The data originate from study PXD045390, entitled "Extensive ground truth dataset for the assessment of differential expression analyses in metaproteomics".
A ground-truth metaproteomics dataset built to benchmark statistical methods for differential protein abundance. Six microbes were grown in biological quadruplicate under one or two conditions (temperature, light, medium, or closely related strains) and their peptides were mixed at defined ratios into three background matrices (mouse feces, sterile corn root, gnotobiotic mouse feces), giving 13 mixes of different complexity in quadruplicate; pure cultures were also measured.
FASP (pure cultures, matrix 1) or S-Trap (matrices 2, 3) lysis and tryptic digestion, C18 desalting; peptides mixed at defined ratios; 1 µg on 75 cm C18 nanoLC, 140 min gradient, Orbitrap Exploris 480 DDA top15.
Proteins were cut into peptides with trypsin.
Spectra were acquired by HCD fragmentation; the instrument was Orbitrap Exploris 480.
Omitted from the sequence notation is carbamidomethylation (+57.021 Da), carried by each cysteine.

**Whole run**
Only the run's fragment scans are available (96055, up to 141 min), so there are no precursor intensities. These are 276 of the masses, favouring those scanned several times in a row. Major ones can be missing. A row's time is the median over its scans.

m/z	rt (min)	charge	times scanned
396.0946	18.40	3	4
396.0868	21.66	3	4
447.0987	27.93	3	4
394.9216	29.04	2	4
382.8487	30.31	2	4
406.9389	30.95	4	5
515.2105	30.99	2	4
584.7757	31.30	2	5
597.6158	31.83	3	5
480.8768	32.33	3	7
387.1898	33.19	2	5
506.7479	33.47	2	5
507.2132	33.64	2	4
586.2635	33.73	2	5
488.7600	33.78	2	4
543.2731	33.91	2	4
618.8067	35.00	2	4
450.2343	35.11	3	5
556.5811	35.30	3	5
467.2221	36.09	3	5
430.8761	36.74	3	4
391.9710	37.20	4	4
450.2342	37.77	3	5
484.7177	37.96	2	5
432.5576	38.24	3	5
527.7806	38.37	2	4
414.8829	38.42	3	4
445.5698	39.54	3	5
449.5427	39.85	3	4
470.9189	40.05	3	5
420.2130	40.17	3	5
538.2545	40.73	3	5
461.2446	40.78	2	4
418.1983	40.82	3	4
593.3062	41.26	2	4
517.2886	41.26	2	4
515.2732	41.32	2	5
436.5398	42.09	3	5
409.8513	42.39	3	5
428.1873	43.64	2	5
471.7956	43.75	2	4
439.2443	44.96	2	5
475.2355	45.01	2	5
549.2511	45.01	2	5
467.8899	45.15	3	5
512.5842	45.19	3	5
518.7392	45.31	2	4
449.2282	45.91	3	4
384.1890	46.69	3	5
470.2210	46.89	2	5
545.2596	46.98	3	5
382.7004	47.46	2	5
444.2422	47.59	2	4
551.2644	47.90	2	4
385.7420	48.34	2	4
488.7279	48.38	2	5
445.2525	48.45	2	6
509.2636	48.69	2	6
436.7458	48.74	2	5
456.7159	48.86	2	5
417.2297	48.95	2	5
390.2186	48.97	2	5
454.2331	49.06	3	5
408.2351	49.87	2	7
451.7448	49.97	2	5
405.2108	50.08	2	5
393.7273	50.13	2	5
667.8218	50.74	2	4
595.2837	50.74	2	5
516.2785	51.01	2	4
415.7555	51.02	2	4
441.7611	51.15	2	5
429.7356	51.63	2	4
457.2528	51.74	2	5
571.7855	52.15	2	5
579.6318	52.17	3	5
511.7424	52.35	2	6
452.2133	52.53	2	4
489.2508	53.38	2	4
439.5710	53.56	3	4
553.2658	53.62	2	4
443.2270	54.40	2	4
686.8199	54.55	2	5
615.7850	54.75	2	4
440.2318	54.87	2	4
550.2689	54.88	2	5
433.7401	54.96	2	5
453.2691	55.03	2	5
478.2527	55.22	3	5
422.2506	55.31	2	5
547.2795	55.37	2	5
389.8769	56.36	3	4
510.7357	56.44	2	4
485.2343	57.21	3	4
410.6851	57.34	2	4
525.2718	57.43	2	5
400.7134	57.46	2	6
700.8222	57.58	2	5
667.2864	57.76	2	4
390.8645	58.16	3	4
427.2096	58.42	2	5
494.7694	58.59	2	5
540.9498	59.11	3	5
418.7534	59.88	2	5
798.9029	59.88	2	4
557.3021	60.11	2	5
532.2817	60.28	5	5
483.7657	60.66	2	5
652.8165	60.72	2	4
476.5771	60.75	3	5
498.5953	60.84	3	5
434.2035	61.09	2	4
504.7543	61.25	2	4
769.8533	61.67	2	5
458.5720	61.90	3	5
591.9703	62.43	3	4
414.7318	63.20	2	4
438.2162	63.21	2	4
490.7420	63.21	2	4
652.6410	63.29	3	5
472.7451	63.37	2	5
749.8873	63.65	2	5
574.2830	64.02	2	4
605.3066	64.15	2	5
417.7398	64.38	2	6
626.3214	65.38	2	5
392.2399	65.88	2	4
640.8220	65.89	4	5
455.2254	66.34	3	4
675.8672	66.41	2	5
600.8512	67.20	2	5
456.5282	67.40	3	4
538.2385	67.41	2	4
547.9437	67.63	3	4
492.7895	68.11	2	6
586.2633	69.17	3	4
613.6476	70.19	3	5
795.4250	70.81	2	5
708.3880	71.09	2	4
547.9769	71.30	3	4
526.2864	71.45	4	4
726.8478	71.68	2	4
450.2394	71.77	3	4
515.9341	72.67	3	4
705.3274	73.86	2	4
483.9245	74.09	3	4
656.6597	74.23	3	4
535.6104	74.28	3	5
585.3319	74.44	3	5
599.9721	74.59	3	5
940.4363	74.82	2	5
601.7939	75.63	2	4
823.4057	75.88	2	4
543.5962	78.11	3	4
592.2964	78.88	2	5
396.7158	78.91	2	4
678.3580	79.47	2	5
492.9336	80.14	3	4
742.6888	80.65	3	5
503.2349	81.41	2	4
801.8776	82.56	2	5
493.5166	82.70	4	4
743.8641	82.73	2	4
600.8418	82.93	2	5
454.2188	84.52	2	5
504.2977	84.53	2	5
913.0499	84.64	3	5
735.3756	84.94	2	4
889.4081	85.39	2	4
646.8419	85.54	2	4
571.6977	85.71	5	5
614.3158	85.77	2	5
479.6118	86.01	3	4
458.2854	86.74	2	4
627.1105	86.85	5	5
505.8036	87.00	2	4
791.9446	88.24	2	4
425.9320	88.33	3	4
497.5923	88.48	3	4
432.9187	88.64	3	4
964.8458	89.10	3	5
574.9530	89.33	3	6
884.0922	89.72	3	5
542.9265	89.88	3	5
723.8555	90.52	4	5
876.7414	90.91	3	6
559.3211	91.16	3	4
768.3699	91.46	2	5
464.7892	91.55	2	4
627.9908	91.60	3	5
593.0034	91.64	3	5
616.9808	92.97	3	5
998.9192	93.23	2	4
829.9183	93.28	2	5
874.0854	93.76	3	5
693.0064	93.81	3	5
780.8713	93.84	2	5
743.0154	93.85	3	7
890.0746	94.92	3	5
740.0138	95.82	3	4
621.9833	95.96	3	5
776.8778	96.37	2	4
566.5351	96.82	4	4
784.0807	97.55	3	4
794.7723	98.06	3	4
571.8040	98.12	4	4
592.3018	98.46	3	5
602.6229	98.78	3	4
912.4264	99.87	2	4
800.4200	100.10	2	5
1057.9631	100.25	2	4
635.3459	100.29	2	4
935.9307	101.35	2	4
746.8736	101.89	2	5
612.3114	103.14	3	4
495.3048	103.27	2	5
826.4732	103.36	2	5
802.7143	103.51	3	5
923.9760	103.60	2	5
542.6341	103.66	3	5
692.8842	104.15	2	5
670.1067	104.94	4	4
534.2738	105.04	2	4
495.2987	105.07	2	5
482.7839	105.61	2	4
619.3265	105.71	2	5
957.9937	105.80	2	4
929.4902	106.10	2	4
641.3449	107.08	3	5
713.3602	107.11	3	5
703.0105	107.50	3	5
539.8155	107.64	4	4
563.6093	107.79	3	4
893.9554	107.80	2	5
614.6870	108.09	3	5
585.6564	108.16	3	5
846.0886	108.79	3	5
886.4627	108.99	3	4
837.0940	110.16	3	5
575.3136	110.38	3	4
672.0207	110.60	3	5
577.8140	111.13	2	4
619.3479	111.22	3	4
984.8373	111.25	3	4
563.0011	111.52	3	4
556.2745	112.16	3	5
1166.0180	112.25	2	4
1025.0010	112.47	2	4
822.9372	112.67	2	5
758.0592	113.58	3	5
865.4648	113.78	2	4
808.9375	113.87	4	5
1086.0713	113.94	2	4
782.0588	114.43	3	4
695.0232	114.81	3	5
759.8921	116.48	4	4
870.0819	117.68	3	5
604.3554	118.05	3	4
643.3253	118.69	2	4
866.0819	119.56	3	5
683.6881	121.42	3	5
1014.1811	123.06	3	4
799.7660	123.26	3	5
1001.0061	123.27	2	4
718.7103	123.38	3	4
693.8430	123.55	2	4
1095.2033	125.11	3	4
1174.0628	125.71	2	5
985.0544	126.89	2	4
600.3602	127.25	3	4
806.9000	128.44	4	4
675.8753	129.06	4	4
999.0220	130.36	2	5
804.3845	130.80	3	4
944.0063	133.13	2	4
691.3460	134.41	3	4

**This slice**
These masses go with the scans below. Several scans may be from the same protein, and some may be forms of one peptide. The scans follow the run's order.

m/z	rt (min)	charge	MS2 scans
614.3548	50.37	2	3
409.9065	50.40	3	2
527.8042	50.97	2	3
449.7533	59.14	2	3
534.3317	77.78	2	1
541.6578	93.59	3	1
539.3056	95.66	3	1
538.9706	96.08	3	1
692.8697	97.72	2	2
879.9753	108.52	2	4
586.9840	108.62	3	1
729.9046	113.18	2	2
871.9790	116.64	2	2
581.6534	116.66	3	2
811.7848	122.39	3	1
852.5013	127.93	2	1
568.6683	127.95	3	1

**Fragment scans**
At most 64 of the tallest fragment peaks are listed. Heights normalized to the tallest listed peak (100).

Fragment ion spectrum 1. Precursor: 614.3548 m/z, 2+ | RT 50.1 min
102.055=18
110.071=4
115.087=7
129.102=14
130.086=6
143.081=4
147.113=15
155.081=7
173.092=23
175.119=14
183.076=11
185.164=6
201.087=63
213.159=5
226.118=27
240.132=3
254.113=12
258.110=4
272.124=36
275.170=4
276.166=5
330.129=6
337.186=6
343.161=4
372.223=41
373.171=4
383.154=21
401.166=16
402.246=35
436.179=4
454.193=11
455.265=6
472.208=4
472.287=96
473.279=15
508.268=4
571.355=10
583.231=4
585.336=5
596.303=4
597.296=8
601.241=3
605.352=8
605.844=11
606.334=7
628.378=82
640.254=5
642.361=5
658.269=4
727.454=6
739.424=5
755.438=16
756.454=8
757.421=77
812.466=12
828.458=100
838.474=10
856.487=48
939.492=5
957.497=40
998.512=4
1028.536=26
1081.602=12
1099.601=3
Peptide call: LRSDLGITPQK (confidence 0.99)
From: CBS domain-containing protein (pRL90009, Q1M8W5, Rhizobium johnstonii)
Fragment ions: 129.10: y1-18, 130.09: y1-17, 147.11: y1, 275.17: y2, 372.22: y3, 455.27: y4-18, 473.28: y4, 585.34: b5, 605.35: prec-18^2+, 605.84: prec-17^2+, 642.36: b6, 739.42: y7-17, 755.44: b7, 756.45: y7, 838.47: b8-18, 856.49: b8, 1081.60: b10
Further peaks fit a co-eluting peptide: EAAEAEGVPVTR/2 at m/z 614.81, with 175.12: y1, 201.09: b2, 272.12: b3, 276.17: y2, 401.17: b4, 472.29: y4, 571.36: y5, 601.24: b6, 628.38: y6, 658.27: b7, 757.42: y7, 828.46: y8, 957.50: y9, 1028.54: y10

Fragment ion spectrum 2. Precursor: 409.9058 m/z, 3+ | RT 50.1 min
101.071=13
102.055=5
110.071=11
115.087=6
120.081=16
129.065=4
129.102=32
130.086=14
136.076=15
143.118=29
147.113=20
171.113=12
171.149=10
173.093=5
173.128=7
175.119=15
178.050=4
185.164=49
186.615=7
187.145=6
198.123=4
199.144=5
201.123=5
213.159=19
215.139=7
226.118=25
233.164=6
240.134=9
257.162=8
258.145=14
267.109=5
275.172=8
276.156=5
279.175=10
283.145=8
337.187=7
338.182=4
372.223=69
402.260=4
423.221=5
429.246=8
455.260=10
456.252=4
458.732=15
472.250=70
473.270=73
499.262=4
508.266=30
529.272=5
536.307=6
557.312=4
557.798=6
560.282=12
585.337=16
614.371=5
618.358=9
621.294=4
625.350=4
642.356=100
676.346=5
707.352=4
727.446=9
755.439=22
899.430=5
The same neutral mass as scan 1, in a different charge state and at about the same time. Recurring here: that scan's b5, b6, b7, y1, y2, y3 and y4.
Peptide call: LRSDLGITPQK (confidence 0.99)
From: CBS domain-containing protein (pRL90009, Q1M8W5, Rhizobium johnstonii)
Fragment ions: 101.07: immonium Q, 129.10: y1-18, 130.09: y1-17, 143.12: int. LG-28, 147.11: y1, 171.11: int. LG, 186.62: y3^2+, 187.15: int. IT-28, 198.12: int. PQ-28, 215.14: int. IT, 226.12: int. PQ, 257.16: y2-18, 258.15: y2-17, 275.17: y2, 372.22: y3, 455.26: y4-18, 472.25: b4, 473.27: y4, 585.34: b5, 642.36: b6, 727.45: a7, 755.44: b7

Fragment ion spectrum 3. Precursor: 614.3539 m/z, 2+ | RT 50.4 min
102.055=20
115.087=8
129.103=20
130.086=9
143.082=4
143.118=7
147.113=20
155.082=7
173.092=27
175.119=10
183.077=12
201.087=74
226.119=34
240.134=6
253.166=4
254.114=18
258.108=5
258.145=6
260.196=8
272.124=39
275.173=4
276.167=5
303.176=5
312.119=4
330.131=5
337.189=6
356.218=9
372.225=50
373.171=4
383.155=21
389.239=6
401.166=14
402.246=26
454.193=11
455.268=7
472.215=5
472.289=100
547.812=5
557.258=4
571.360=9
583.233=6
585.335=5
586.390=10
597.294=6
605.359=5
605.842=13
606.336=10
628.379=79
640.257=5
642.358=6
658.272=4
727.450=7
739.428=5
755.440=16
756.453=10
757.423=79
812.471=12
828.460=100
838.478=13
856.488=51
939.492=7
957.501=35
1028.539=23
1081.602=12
The same precursor as scan 1 and at about the same time. Shared peaks include scan 1's b5, b6, b7, b8, b10, y1, y2 and y3.
Peptide call: LRSDLGITPQK (confidence 0.99)
From: CBS domain-containing protein (pRL90009, Q1M8W5, Rhizobium johnstonii)
Fragment ions: 129.10: y1-18, 130.09: y1-17, 147.11: y1, 253.17: b2-17, 258.15: y2-17, 275.17: y2, 372.23: y3, 373.17: int. SDLG, 585.34: b5, 605.84: prec-17^2+, 642.36: b6, 727.45: a7, 755.44: b7, 838.48: b8-18, 856.49: b8, 1081.60: b10
Further peaks fit a co-eluting peptide: EAAEAEGVPVTR/2 at m/z 614.81, with 175.12: y1, 201.09: b2, 272.12: b3, 276.17: y2, 401.17: b4, 472.29: y4, 571.36: y5, 628.38: y6, 658.27: b7, 757.42: y7, 828.46: y8, 957.50: y9, 1028.54: y10

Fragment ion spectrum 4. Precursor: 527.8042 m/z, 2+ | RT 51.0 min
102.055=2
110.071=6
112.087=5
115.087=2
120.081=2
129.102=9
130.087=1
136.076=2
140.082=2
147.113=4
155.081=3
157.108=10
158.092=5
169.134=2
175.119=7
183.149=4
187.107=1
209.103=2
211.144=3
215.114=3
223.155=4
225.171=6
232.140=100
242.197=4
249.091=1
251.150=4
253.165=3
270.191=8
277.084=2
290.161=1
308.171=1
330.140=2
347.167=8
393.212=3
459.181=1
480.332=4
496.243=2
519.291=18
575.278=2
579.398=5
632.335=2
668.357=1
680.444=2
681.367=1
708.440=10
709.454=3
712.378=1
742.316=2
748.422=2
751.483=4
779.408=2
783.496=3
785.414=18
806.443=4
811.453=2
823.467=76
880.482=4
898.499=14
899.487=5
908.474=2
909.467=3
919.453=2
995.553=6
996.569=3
Peptide call: RLPIVEDGR (confidence 0.99)
From: CBS domain-containing protein (pRL90009, Q1M8W5, Rhizobium johnstonii)
Fragment ions: 102.06: immonium E, 112.09: immonium R-17, 157.11: y1-18, 158.09: y1-17, 175.12: y1, 183.15: int. LP-28, 211.14: int. LP, 215.11: y2-17, 232.14: y2, 242.20: a2, 253.17: b2-17, 270.19: b2, 330.14: y3-17, 347.17: y3, 393.21: y7^2+, 459.18: y4-17, 480.33: b4, 519.29: prec-17^2+, 575.28: y5, 579.40: b5, 680.44: a6, 708.44: b6, 785.41: y7, 806.44: b7-17, 823.47: b7, 880.48: b8, 898.50: y8

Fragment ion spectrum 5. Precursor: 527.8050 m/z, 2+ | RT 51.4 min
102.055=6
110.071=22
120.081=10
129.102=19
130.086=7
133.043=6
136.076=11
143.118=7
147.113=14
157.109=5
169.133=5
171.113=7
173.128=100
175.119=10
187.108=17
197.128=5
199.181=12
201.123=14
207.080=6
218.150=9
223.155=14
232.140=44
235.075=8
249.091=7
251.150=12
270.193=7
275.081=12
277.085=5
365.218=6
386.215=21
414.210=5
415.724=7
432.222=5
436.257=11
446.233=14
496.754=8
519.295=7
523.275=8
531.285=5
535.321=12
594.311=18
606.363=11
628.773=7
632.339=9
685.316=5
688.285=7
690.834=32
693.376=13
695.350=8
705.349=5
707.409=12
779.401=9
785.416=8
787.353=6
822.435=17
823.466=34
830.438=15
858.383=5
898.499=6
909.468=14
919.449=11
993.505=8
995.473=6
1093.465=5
Same precursor as scan 4 and at about the same time. The peaks in common include that scan's b2, b7, y1, y2, y7 and y8.
Peptide call: RLPIVEDGR (confidence 0.90)
From: CBS domain-containing protein (pRL90009, Q1M8W5, Rhizobium johnstonii)
Fragment ions: 102.06: immonium E, 157.11: y1-18, 175.12: y1, 232.14: y2, 270.19: b2, 519.30: prec-17^2+, 785.42: y7, 823.47: b7, 898.50: y8
Further peaks fit a co-eluting peptide: M[Oxidation]SDTAVAFAK/2 at m/z 528.76, with 147.11: y1, 218.15: y2, 235.08: b2, 365.22: y3, 436.26: y4, 535.32: y5, 606.36: y6, 707.41: y7, 822.44: y8, 909.47: y9

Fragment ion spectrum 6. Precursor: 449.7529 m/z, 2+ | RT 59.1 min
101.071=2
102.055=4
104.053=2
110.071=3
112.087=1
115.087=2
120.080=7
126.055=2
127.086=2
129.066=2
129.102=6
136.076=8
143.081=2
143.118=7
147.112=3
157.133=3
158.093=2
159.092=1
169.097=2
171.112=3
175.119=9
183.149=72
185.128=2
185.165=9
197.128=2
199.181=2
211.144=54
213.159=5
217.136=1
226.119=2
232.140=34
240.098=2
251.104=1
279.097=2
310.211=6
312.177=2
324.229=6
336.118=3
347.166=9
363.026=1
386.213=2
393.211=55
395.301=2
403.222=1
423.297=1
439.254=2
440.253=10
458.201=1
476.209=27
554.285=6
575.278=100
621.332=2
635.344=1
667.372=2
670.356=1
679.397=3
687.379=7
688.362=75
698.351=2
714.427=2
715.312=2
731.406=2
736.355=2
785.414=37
Compared with scan 4, this peptide measures about 156.10 Da lighter. Recurring here: scan 4's y1, y2, y3, y5, y7 and y7^2+. Shifted by that mass: scan 4's b4 to 324.23 (b3 here), b5 to 423.30 (b4 here), b7 to 667.37 (b6 here).
Peptide call: LPIVEDGR (confidence 0.99)
From: CBS domain-containing protein (pRL90009, Q1M8W5, Rhizobium johnstonii)
Fragment ions: 102.06: immonium E, 112.09: immonium R-17, 158.09: y1-17, 175.12: y1, 183.15: a2, 185.17: int. IV-28, 211.14: b2, 213.16: int. IV, 232.14: y2, 310.21: int. PIV, 324.23: b3, 347.17: y3, 393.21: y7^2+, 395.30: a4, 423.30: b4, 439.25: int. PIVE, 458.20: y4-18, 476.21: y4, 554.29: int. PIVED, 575.28: y5, 667.37: b6, 670.36: y6-18, 688.36: y6, 785.41: y7

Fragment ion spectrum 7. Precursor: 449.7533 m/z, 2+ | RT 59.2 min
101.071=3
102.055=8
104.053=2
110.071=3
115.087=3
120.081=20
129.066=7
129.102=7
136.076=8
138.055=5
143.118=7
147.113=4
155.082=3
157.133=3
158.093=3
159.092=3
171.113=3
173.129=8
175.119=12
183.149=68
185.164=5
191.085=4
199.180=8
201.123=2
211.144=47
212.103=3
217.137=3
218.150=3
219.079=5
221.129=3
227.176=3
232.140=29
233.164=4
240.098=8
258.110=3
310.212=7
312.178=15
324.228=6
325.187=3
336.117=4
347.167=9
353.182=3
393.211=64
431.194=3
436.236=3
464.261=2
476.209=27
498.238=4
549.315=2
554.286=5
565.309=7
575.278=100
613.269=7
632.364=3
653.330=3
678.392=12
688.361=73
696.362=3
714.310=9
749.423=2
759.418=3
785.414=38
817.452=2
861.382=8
Same precursor as scan 6 and at about the same time. The peaks in common include scan 6's y1, y2, y3, y4, y5, y6, y7 and y7^2+.
Peptide call: LPIVEDGR (confidence 0.99)
From: CBS domain-containing protein (pRL90009, Q1M8W5, Rhizobium johnstonii)
Fragment ions: 102.06: immonium E, 158.09: y1-17, 175.12: y1, 183.15: a2, 211.14: b2, 232.14: y2, 310.21: int. PIV, 324.23: b3, 347.17: y3, 393.21: y7^2+, 476.21: y4, 575.28: y5, 688.36: y6, 785.41: y7
Further peaks fit a co-eluting peptide: EQIIFTDADHR/3 at m/z 448.89, with 258.11: b2, 312.18: y2, 498.24: y4, 613.27: y5, 714.31: y6, 861.38: y7

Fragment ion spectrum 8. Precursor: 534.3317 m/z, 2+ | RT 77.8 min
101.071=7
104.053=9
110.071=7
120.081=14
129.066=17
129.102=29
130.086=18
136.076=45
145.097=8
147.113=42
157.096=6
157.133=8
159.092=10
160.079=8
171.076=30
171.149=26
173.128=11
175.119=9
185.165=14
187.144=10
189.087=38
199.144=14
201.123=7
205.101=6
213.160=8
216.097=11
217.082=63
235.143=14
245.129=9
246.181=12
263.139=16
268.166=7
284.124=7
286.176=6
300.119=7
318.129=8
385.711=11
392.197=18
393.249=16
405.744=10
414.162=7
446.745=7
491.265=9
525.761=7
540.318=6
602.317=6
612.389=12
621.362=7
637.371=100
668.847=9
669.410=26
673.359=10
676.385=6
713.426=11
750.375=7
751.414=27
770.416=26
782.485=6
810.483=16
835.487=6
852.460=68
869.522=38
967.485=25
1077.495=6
Peptide call: VVSIGPAVGIR (confidence 0.90)
From: CBS domain-containing protein (pRL90009, Q1M8W5, Rhizobium johnstonii)
Fragment ions: 171.15: a2, 175.12: y1, 199.14: b2, 268.17: b3-18, 286.18: b3, 612.39: y6, 669.41: y7, 782.49: y8, 869.52: y9
Further peaks fit a co-eluting peptide: TDTNPFFVK/2 at m/z 534.77, with 147.11: y1, 217.08: b2, 246.18: y2, 318.13: b3, 393.25: y3, 540.32: y4, 637.37: y5, 751.41: y6, 852.46: y7, 967.49: y8

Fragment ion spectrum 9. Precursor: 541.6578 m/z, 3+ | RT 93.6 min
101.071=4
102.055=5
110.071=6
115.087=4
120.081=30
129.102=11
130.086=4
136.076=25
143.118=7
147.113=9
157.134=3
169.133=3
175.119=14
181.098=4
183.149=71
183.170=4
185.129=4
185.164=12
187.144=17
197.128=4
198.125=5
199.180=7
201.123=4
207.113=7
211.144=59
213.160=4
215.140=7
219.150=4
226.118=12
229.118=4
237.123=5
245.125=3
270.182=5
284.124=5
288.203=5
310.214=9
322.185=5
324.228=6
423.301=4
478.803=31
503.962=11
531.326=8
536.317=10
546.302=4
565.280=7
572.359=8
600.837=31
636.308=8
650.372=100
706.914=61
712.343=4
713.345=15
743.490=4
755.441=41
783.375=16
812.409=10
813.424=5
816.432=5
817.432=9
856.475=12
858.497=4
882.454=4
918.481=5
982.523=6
Compared with scan 7, the neutral mass is about 724.46 Da heavier. Shared peaks include scan 7's b2, b3 and y1. Shifted by that mass, divided by the ion's charge: that scan's y7^2+ to 755.44 (y14^2+ here).
Peptide call: LPIVEDGRLVGIVSR (confidence 0.99)
From: CBS domain-containing protein (pRL90009, Q1M8W5, Rhizobium johnstonii)
Fragment ions: 102.06: immonium E, 175.12: y1, 183.15: a2, 185.16: int. IV-28, 201.12: int. VE-28, 211.14: b2, 213.16: int. IV, 229.12: int. VE, 245.13: y2-17, 270.18: int. LVG, 310.21: int. PIV, 324.23: b3, 423.30: b4, 478.80: y9^2+, 503.96: y14^3+, 531.33: y5, 536.32: y10^2+, 600.84: y11^2+, 650.37: y12^2+, 706.91: y13^2+, 755.44: y14^2+

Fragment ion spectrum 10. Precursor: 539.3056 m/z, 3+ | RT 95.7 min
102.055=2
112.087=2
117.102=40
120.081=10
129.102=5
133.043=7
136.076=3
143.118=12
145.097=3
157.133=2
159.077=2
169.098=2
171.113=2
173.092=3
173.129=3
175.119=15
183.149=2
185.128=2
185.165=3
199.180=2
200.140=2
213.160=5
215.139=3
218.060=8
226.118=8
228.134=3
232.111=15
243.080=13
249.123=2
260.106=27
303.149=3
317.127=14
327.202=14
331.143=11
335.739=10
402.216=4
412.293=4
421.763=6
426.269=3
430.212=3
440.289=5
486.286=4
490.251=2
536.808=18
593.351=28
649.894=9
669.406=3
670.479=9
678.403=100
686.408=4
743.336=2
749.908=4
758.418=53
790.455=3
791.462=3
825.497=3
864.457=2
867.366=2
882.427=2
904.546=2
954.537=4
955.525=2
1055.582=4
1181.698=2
Peptide call: VCGLLTEGDLLLRR as its M+1 isotope (confidence 0.99)
From: CBS domain-containing protein (pRL90009, Q1M8W5, Rhizobium johnstonii)
Fragment ions: 102.06: immonium E, 112.09: immonium R-17, 133.04: immonium C(cam), 143.12: int. GL-28, 171.11: int. GL, 175.12: y1, 215.14: int. LT, 218.06: int. CG, 232.11: a2, 260.11: b2, 317.13: b3, 331.14: int. CGL, 335.74: y5^2+, 402.22: a4, 421.76: y7^2+, 430.21: b4, 486.29: y8^2+, 536.81: y9^2+, 593.35: y10^2+, 649.89: y11^2+, 678.40: y12^2+, 749.91: y13-17^2+, 758.42: y13^2+, 825.50: y7-17, 954.54: y8-17, 1055.58: y9-17

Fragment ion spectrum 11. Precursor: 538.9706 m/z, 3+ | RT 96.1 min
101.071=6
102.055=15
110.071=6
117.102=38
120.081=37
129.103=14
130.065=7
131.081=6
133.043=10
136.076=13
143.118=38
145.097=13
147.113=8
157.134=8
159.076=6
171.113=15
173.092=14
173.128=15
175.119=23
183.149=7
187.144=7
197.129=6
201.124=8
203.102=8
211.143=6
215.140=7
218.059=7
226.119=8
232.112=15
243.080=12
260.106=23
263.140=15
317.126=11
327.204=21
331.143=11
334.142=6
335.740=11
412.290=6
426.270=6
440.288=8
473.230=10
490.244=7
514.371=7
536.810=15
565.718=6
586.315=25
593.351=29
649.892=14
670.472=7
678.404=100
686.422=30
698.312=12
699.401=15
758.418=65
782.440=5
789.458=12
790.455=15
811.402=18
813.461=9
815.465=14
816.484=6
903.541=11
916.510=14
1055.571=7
Peptide call: VCGLLTEGDLLLRR (confidence 0.99)
From: CBS domain-containing protein (pRL90009, Q1M8W5, Rhizobium johnstonii)
Fragment ions: 102.06: immonium E, 133.04: immonium C(cam), 175.12: y1, 232.11: a2, 260.11: b2, 317.13: b3, 331.14: int. CGL, 335.74: y5^2+, 536.81: y9^2+, 593.35: y10^2+, 649.89: y11^2+, 670.47: y5, 678.40: y12^2+, 758.42: y13^2+

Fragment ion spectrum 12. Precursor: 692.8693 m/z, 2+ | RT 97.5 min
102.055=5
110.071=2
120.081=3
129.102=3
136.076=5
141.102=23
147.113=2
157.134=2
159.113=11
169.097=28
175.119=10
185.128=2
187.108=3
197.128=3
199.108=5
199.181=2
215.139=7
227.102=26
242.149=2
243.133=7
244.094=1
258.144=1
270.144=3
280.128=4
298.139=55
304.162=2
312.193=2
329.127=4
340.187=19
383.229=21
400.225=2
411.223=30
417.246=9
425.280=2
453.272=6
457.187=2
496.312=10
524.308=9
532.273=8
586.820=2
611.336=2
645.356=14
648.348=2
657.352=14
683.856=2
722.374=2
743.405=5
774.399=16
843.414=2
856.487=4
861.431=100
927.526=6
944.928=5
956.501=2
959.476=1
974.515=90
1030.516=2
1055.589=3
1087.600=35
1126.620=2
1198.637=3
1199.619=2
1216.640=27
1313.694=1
Peptide call: APEIISEIDLER (confidence 0.99)
From: CBS domain-containing protein (pRL90009, Q1M8W5, Rhizobium johnstonii)
Fragment ions: 102.06: immonium E, 141.10: a2, 169.10: b2, 175.12: y1, 199.11: int. PE-28, 215.14: int. EI-28, 227.10: int. PE, 243.13: int. EI, 270.14: a3, 280.13: b3-18, 298.14: b3, 304.16: y2, 340.19: int. PEI, 383.23: a4, 411.22: b4, 417.25: y3, 453.27: int. PEII, 496.31: a5, 524.31: b5, 532.27: y4, 611.34: b6, 645.36: y5, 648.35: y11-18^2+, 657.35: y11^2+, 722.37: b7-18, 774.40: y6, 843.41: y7-18, 861.43: y7, 956.50: y8-18, 974.52: y8, 1087.60: y9, 1198.64: y10-18, 1199.62: y10-17, 1216.64: y10, 1313.69: y11

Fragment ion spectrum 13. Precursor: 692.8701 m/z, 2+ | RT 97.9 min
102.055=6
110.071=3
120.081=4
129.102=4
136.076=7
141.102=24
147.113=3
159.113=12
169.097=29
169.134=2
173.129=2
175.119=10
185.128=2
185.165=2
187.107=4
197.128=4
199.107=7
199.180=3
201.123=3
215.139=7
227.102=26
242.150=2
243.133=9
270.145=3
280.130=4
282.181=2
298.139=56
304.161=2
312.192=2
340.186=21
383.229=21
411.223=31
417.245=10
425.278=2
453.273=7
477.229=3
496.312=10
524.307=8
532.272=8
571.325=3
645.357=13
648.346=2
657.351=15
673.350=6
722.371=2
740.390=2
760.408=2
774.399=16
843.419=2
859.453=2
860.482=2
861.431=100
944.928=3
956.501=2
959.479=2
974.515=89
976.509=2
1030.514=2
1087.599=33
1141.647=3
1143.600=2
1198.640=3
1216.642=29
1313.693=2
Same precursor as scan 12 and at about the same time. Recurring here: scan 12's y5, y6, y7, y8, y9, y10, y11 and y11^2+.
Peptide call: APEIISEIDLER (confidence 0.99)
From: CBS domain-containing protein (pRL90009, Q1M8W5, Rhizobium johnstonii)
Fragment ions: 102.06: immonium E, 141.10: a2, 169.10: b2, 173.13: int. IS-28, 175.12: y1, 199.11: int. PE-28, 201.12: int. IS, 215.14: int. EI-28, 227.10: int. PE, 243.13: int. EI, 270.15: a3, 280.13: b3-18, 298.14: b3, 304.16: y2, 340.19: int. PEI, 383.23: a4, 411.22: b4, 417.25: y3, 453.27: int. PEII, 496.31: a5, 524.31: b5, 532.27: y4, 645.36: y5, 648.35: y11-18^2+, 657.35: y11^2+, 722.37: b7-18, 774.40: y6, 843.42: y7-18, 861.43: y7, 956.50: y8-18, 974.52: y8, 1087.60: y9, 1198.64: y10-18, 1216.64: y10, 1313.69: y11

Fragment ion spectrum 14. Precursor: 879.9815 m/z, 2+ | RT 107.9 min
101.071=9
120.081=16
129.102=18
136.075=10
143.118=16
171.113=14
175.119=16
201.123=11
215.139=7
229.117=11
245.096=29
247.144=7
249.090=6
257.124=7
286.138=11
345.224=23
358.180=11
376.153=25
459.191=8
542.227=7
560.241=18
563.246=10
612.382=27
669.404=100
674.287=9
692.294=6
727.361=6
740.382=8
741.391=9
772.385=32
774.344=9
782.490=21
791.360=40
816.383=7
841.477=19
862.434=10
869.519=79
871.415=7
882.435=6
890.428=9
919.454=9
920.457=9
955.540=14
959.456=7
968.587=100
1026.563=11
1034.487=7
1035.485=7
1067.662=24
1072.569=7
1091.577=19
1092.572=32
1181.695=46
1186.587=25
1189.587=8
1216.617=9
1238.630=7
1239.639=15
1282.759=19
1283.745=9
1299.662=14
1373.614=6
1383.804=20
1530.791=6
Against scan 8, this peptide measures about 691.30 Da heavier. Shared peaks include that scan's y1, y6, y7, y8 and y9. Moved by the same mass: scan 8's b2 to 890.43 (b8 here).
Peptide call: DIM[Oxidation]TTNVVSIGPAVGIR (confidence 0.90)
From: CBS domain-containing protein (pRL90009, Q1M8W5, Rhizobium johnstonii)
Fragment ions: 143.12: int. IG-28, 171.11: int. IG, 175.12: y1, 201.12: a2, 229.12: b2, 249.09: int. M[Oxidation]T, 345.22: y3, 376.15: b3, 459.19: b4-18, 560.24: b5-18, 612.38: y6, 669.40: y7, 674.29: b6-18, 692.29: b6, 727.36: b7-64, 782.49: y8, 791.36: b7, 862.43: a8, 869.52: y9, 890.43: b8, 959.46: b9-18, 968.59: y10, 1067.66: y11, 1181.70: y12, 1383.80: y14

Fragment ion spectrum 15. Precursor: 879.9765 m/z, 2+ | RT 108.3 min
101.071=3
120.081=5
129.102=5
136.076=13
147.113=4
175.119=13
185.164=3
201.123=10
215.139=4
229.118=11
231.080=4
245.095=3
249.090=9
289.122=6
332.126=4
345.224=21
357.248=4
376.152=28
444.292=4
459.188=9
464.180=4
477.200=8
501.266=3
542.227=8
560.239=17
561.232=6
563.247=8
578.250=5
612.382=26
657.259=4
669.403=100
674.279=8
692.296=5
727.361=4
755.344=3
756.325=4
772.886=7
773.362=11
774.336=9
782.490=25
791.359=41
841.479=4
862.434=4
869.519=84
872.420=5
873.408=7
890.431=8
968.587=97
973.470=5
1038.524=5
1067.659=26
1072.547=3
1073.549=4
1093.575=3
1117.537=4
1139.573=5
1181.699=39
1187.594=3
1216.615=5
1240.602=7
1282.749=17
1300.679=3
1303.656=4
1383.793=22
The same precursor as scan 14 and at about the same time. Shared peaks include scan 14's y6, y7, y8, y9, y10, y11, y12 and y14.
Peptide call: DIM[Oxidation]TTNVVSIGPAVGIR (confidence 0.99)
From: CBS domain-containing protein (pRL90009, Q1M8W5, Rhizobium johnstonii)
Fragment ions: 175.12: y1, 201.12: a2, 229.12: b2, 231.08: int. M[Oxidation]T-18, 249.09: int. M[Oxidation]T, 345.22: y3, 376.15: b3, 444.29: y4, 459.19: b4-18, 464.18: int. M[Oxidation]TTN, 477.20: b4, 560.24: b5-18, 578.25: b5, 612.38: y6, 669.40: y7, 674.28: b6-18, 692.30: b6, 727.36: b7-64, 774.34: b7-17, 782.49: y8, 791.36: b7, 862.43: a8, 869.52: y9, 872.42: b8-18, 873.41: b8-17, 890.43: b8, 968.59: y10, 1067.66: y11, 1181.70: y12, 1282.75: y13, 1383.79: y14

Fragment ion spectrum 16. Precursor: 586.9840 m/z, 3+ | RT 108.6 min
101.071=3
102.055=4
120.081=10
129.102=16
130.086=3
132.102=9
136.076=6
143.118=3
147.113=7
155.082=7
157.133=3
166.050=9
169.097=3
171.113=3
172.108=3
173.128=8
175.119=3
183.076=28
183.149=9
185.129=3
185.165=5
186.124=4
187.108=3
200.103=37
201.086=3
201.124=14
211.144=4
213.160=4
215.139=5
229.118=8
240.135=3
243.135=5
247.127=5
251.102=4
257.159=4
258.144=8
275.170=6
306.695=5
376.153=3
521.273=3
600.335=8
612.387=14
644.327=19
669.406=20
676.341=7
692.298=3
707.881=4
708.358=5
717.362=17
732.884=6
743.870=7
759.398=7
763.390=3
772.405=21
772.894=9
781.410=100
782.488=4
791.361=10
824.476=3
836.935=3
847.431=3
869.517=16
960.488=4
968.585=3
The same neutral mass as scan 15, in a different charge state and at about the same time. Shared peaks include scan 15's b6, b7, y1, y6, y7, y8, y9 and y10.
Peptide call: DIM[Oxidation]TTNVVSIGPAVGIR (confidence 0.99)
From: CBS domain-containing protein (pRL90009, Q1M8W5, Rhizobium johnstonii)
Fragment ions: 175.12: y1, 201.12: a2, 229.12: b2, 306.70: y6^2+, 376.15: b3, 612.39: y6, 669.41: y7, 692.30: b6, 782.49: y8, 791.36: b7, 869.52: y9, 968.59: y10

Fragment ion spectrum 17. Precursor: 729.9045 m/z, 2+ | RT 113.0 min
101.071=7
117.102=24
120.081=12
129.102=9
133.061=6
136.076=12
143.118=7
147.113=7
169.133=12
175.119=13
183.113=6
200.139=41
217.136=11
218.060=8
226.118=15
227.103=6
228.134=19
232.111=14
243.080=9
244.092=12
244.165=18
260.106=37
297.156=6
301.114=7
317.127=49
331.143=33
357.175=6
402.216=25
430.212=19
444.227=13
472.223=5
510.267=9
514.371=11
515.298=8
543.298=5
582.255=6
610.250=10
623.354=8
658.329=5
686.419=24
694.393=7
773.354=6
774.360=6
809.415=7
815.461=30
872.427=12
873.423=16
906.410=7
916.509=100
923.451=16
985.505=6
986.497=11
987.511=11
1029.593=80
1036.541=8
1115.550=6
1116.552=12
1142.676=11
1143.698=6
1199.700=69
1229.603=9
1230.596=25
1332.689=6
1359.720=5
Against scan 11, this peptide measures about 156.10 Da lighter. The peaks in common include scan 11's b2, b3 and y1. Shifted by that mass, divided by the ion's charge: that scan's y5 to 514.37 (y4 here), y10^2+ to 515.30 (y9^2+ here).
Peptide call: VCGLLTEGDLLLR (confidence 0.99)
From: CBS domain-containing protein (pRL90009, Q1M8W5, Rhizobium johnstonii)
Fragment ions: 175.12: y1, 218.06: int. CG, 232.11: a2, 260.11: b2, 317.13: b3, 331.14: int. CGL, 402.22: a4, 430.21: b4, 444.23: int. CGLL, 514.37: y4, 515.30: y9^2+, 543.30: b5, 686.42: y6, 815.46: y7, 916.51: y8, 1029.59: y9, 1142.68: y10, 1199.70: y11, 1359.72: y12

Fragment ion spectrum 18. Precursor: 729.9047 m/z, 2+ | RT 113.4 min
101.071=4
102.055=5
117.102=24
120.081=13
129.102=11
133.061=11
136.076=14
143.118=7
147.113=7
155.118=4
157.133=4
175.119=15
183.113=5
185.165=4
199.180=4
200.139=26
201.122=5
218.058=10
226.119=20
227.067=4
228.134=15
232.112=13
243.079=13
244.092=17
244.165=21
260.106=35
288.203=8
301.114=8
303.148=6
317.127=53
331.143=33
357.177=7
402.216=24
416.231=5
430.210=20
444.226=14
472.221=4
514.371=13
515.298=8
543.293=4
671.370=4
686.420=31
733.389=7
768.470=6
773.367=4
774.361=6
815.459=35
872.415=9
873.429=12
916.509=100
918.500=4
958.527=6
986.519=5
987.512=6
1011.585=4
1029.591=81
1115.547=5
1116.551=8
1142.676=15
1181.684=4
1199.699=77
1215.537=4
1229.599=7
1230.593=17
The same precursor as scan 17 and at about the same time. Recurring here: scan 17's y4, y6, y7, y8, y9, y9^2+, y10 and y11.
Peptide call: VCGLLTEGDLLLR (confidence 0.99)
From: CBS domain-containing protein (pRL90009, Q1M8W5, Rhizobium johnstonii)
Fragment ions: 102.06: immonium E, 175.12: y1, 218.06: int. CG, 232.11: a2, 260.11: b2, 288.20: y2, 317.13: b3, 331.14: int. CGL, 402.22: a4, 430.21: b4, 444.23: int. CGLL, 514.37: y4, 515.30: y9^2+, 543.29: b5, 686.42: y6, 815.46: y7, 916.51: y8, 1011.59: y9-18, 1029.59: y9, 1142.68: y10, 1181.68: y11-18, 1199.70: y11

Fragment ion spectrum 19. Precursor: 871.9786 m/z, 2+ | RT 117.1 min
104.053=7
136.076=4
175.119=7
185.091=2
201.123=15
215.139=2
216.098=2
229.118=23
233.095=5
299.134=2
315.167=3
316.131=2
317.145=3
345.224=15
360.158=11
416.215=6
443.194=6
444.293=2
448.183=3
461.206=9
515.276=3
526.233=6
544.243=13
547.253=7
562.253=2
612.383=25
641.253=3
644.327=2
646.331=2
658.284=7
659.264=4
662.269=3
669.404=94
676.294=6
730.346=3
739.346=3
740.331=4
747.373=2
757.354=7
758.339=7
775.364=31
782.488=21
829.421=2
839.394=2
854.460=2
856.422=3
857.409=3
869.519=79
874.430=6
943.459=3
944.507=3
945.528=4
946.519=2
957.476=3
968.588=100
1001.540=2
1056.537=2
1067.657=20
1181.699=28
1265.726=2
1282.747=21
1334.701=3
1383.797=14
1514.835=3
Against scan 16, this peptide measures about 15.99 Da lighter. Shared peaks include scan 16's b2, y1, y6, y7, y8, y9 and y10. Shifted by that mass: that scan's b3 to 360.16, b6 to 676.29, b7 to 775.36.
Peptide call: DIMTTNVVSIGPAVGIR (confidence 0.99)
From: CBS domain-containing protein (pRL90009, Q1M8W5, Rhizobium johnstonii)
Fragment ions: 104.05: immonium M, 175.12: y1, 201.12: a2, 216.10: int. TN, 229.12: b2, 233.10: int. MT, 299.13: int. TTN-18, 315.17: int. TNV, 317.15: int. TTN, 345.22: y3, 360.16: b3, 416.22: int. TTNV, 443.19: b4-18, 444.29: y4, 448.18: int. MTTN, 461.21: b4, 544.24: b5-18, 562.25: b5, 612.38: y6, 658.28: b6-18, 659.26: b6-17, 669.40: y7, 676.29: b6, 747.37: a7, 757.35: b7-18, 758.34: b7-17, 775.36: b7, 782.49: y8, 856.42: b8-18, 857.41: b8-17, 869.52: y9, 874.43: b8, 943.46: b9-18, 968.59: y10, 1056.54: b10-18, 1067.66: y11, 1181.70: y12, 1265.73: y13-17, 1282.75: y13, 1383.80: y14, 1514.84: y15

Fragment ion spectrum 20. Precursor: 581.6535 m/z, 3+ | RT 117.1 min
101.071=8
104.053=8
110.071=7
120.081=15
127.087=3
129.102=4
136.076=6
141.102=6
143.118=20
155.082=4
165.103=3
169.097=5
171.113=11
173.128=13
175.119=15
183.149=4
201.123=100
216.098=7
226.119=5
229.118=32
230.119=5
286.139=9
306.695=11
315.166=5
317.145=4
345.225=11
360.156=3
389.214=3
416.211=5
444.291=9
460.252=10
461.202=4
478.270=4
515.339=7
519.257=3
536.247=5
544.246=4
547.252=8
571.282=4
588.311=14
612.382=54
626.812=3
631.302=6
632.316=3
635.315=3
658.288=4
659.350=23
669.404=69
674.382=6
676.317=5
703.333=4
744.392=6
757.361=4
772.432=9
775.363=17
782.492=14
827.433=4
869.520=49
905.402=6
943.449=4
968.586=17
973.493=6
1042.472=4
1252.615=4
The same neutral mass as scan 19, in a different charge state and at about the same time. Shared peaks include that scan's y1, y3, y4, y6, y7, y8, y9 and y10.
Peptide call: DIMTTNVVSIGPAVGIR (confidence 0.99)
From: CBS domain-containing protein (pRL90009, Q1M8W5, Rhizobium johnstonii)
Fragment ions: 104.05: immonium M, 127.09: int. GP-28, 141.10: int. PA-28, 143.12: int. IG-28, 155.08: int. GP, 169.10: int. PA, 171.11: int. IG, 175.12: y1, 201.12: a2, 216.10: int. TN, 226.12: int. GPA, 229.12: b2, 230.12: b2 iso1, 306.70: y6^2+, 315.17: int. TNV, 317.15: int. TTN, 345.23: y3, 360.16: b3, 416.21: int. TTNV, 444.29: y4, 461.20: b4, 544.25: b5-18, 612.38: y6, 658.29: b6-18, 669.40: y7, 757.36: b7-18, 775.36: b7, 782.49: y8, 869.52: y9, 943.45: b9-18, 968.59: y10

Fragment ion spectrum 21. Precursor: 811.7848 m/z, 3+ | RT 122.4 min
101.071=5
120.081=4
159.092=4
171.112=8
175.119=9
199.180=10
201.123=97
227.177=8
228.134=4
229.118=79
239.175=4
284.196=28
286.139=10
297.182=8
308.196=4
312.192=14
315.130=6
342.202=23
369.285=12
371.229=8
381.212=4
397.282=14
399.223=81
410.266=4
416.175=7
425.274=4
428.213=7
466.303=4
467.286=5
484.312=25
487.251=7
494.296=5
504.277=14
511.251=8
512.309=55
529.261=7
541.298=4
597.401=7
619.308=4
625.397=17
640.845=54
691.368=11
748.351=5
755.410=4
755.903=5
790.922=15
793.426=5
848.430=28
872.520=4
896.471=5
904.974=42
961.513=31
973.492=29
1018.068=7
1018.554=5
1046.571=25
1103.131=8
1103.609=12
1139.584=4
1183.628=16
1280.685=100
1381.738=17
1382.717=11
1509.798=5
Peptide call: DILGLIIDAQTPPLPKEDESIR (confidence 0.90)
From: CBS domain-containing protein (pRL90009, Q1M8W5, Rhizobium johnstonii)
Fragment ions: 101.07: immonium Q, 171.11: int. LG, 175.12: y1, 199.18: int. IL-28, 201.12: a2, 227.18: int. IL, 229.12: b2, 284.20: int. ILG, 308.20: int. PPL, 315.13: int. DAQ, 342.20: b3, 371.23: a4, 381.21: b4-18, 397.28: int. ILGL, 399.22: b4, 416.18: int. DAQT, 428.21: int. IDAQ, 484.31: a5, 487.25: y8^2+, 494.30: b5-18, 504.28: y4, 512.31: b5, 597.40: a6, 619.31: y5, 625.40: b6, 640.85: y11^2+, 691.37: y12^2+, 748.35: y6, 755.41: y13^2+, 790.92: y14^2+, 848.43: y15^2+, 896.47: y16-17^2+, 904.97: y16^2+, 961.51: y17^2+, 973.49: y8, 1018.07: y18^2+, 1046.57: y19^2+, 1183.63: y10, 1280.69: y11, 1381.74: y12, 1509.80: y13

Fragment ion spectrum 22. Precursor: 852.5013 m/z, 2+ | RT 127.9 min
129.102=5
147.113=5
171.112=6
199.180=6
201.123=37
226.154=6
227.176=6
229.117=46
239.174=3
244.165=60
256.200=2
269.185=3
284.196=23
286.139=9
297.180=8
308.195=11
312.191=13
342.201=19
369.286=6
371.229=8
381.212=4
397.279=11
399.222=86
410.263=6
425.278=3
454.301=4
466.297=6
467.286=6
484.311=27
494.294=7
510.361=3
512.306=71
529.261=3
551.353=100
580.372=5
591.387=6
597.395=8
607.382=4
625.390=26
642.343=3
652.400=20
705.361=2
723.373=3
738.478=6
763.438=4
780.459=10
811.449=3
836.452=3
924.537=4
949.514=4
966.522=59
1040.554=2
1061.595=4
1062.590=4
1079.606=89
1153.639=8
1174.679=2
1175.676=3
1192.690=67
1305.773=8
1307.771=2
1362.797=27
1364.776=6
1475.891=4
Against scan 21, the neutral mass is about 729.34 Da lighter. The peaks in common include scan 21's b2, b3, b4, b5 and b6. Moved by the same mass: that scan's y11 to 551.35 (y5 here), y12 to 652.40 (y6 here), y13 to 780.46 (y7 here).
Peptide call: DILGLIIDAQTPPLPK (confidence 0.99)
From: CBS domain-containing protein (pRL90009, Q1M8W5, Rhizobium johnstonii)
Fragment ions: 129.10: y1-18, 147.11: y1, 171.11: int. LG, 199.18: int. IL-28, 201.12: a2, 226.15: y2-18, 227.18: int. IL, 229.12: b2, 244.17: y2, 284.20: int. ILG, 308.20: int. PPL, 342.20: b3, 371.23: a4, 381.21: b4-18, 397.28: int. ILGL, 399.22: b4, 454.30: y4, 484.31: a5, 494.29: b5-18, 512.31: b5, 551.35: y5, 597.40: a6, 607.38: b6-18, 625.39: b6, 652.40: y6, 738.48: b7, 763.44: y7-17, 780.46: y7, 924.54: b9, 966.52: y9, 1061.60: y10-18, 1062.59: y10-18 iso1, 1079.61: y10, 1153.64: b11, 1174.68: y11-18, 1175.68: y11-18 iso1, 1192.69: y11, 1305.77: y12, 1362.80: y13, 1475.89: y14

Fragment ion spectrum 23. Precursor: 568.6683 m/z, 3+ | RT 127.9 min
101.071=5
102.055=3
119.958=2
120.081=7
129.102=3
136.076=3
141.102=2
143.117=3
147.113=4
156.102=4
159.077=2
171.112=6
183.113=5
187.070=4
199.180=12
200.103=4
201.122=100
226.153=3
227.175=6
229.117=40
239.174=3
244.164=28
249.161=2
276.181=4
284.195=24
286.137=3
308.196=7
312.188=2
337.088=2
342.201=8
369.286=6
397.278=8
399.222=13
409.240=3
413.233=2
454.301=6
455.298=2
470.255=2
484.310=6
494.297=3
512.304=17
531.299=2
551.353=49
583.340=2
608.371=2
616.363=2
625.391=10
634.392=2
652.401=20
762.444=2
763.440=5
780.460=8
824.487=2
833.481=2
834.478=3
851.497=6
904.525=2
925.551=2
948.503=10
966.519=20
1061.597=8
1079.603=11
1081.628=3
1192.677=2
The same neutral mass as scan 22, at another charge and at about the same time. The peaks in common include that scan's y2, y4, y5, y6, y7, y9, y10 and y11.
Peptide call: DILGLIIDAQTPPLPK (confidence 0.99)
From: CBS domain-containing protein (pRL90009, Q1M8W5, Rhizobium johnstonii)
Fragment ions: 101.07: immonium Q, 129.10: y1-18, 143.12: int. LG-28, 147.11: y1, 159.08: int. DA-28, 171.11: int. LG, 187.07: int. DA, 199.18: int. IL-28, 200.10: int. AQ, 201.12: a2, 226.15: y2-18, 227.18: int. IL, 229.12: b2, 244.16: y2, 276.18: y5^2+, 284.20: int. ILG, 308.20: int. PPL, 342.20: b3, 397.28: int. ILGL, 399.22: b4, 409.24: int. TPPL, 454.30: y4, 484.31: a5, 494.30: b5-18, 512.30: b5, 531.30: y10-18^2+, 551.35: y5, 625.39: b6, 634.39: y6-18, 652.40: y6, 762.44: y7-18, 763.44: y7-17, 780.46: y7, 833.48: y8-18, 834.48: y8-17, 851.50: y8, 948.50: y9-18, 966.52: y9, 1061.60: y10-18, 1079.60: y10, 1192.68: y11

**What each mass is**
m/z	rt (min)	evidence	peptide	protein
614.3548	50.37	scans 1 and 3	LRSDLGITPQK	CBS domain-containing protein (Q1M8W5)
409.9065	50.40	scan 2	LRSDLGITPQK	CBS domain-containing protein (Q1M8W5)
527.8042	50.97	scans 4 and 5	RLPIVEDGR	CBS domain-containing protein (Q1M8W5)
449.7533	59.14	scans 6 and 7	LPIVEDGR	CBS domain-containing protein (Q1M8W5)
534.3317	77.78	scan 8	VVSIGPAVGIR	CBS domain-containing protein (Q1M8W5)
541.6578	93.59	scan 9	LPIVEDGRLVGIVSR	CBS domain-containing protein (Q1M8W5)
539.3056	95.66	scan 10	VCGLLTEGDLLLRR as its M+1 isotope	CBS domain-containing protein (Q1M8W5)
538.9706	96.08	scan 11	VCGLLTEGDLLLRR	CBS domain-containing protein (Q1M8W5)
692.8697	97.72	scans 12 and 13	APEIISEIDLER	CBS domain-containing protein (Q1M8W5)
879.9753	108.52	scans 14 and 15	DIM[Oxidation]TTNVVSIGPAVGIR	CBS domain-containing protein (Q1M8W5)
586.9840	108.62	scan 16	DIM[Oxidation]TTNVVSIGPAVGIR	CBS domain-containing protein (Q1M8W5)
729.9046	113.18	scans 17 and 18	VCGLLTEGDLLLR	CBS domain-containing protein (Q1M8W5)
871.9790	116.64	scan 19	DIMTTNVVSIGPAVGIR	CBS domain-containing protein (Q1M8W5)
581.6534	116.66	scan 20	DIMTTNVVSIGPAVGIR	CBS domain-containing protein (Q1M8W5)
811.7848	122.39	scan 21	DILGLIIDAQTPPLPKEDESIR	CBS domain-containing protein (Q1M8W5)
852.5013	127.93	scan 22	DILGLIIDAQTPPLPK	CBS domain-containing protein (Q1M8W5)
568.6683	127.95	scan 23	DILGLIIDAQTPPLPK	CBS domain-containing protein (Q1M8W5)

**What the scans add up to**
- Scans 1, 2, 3, 4, 5, 6, 7, 8, 9, 10, 11, 12, 13, 14, 15, 16, 17, 18, 19, 20, 21, 22 and 23: 11 peptides of CBS domain-containing protein (pRL90009, Q1M8W5, Rhizobium johnstonii). These scans cover residues 5-21, 44-57, 68-79, 119-134, 136-157 and 164-174 of its 226 residues.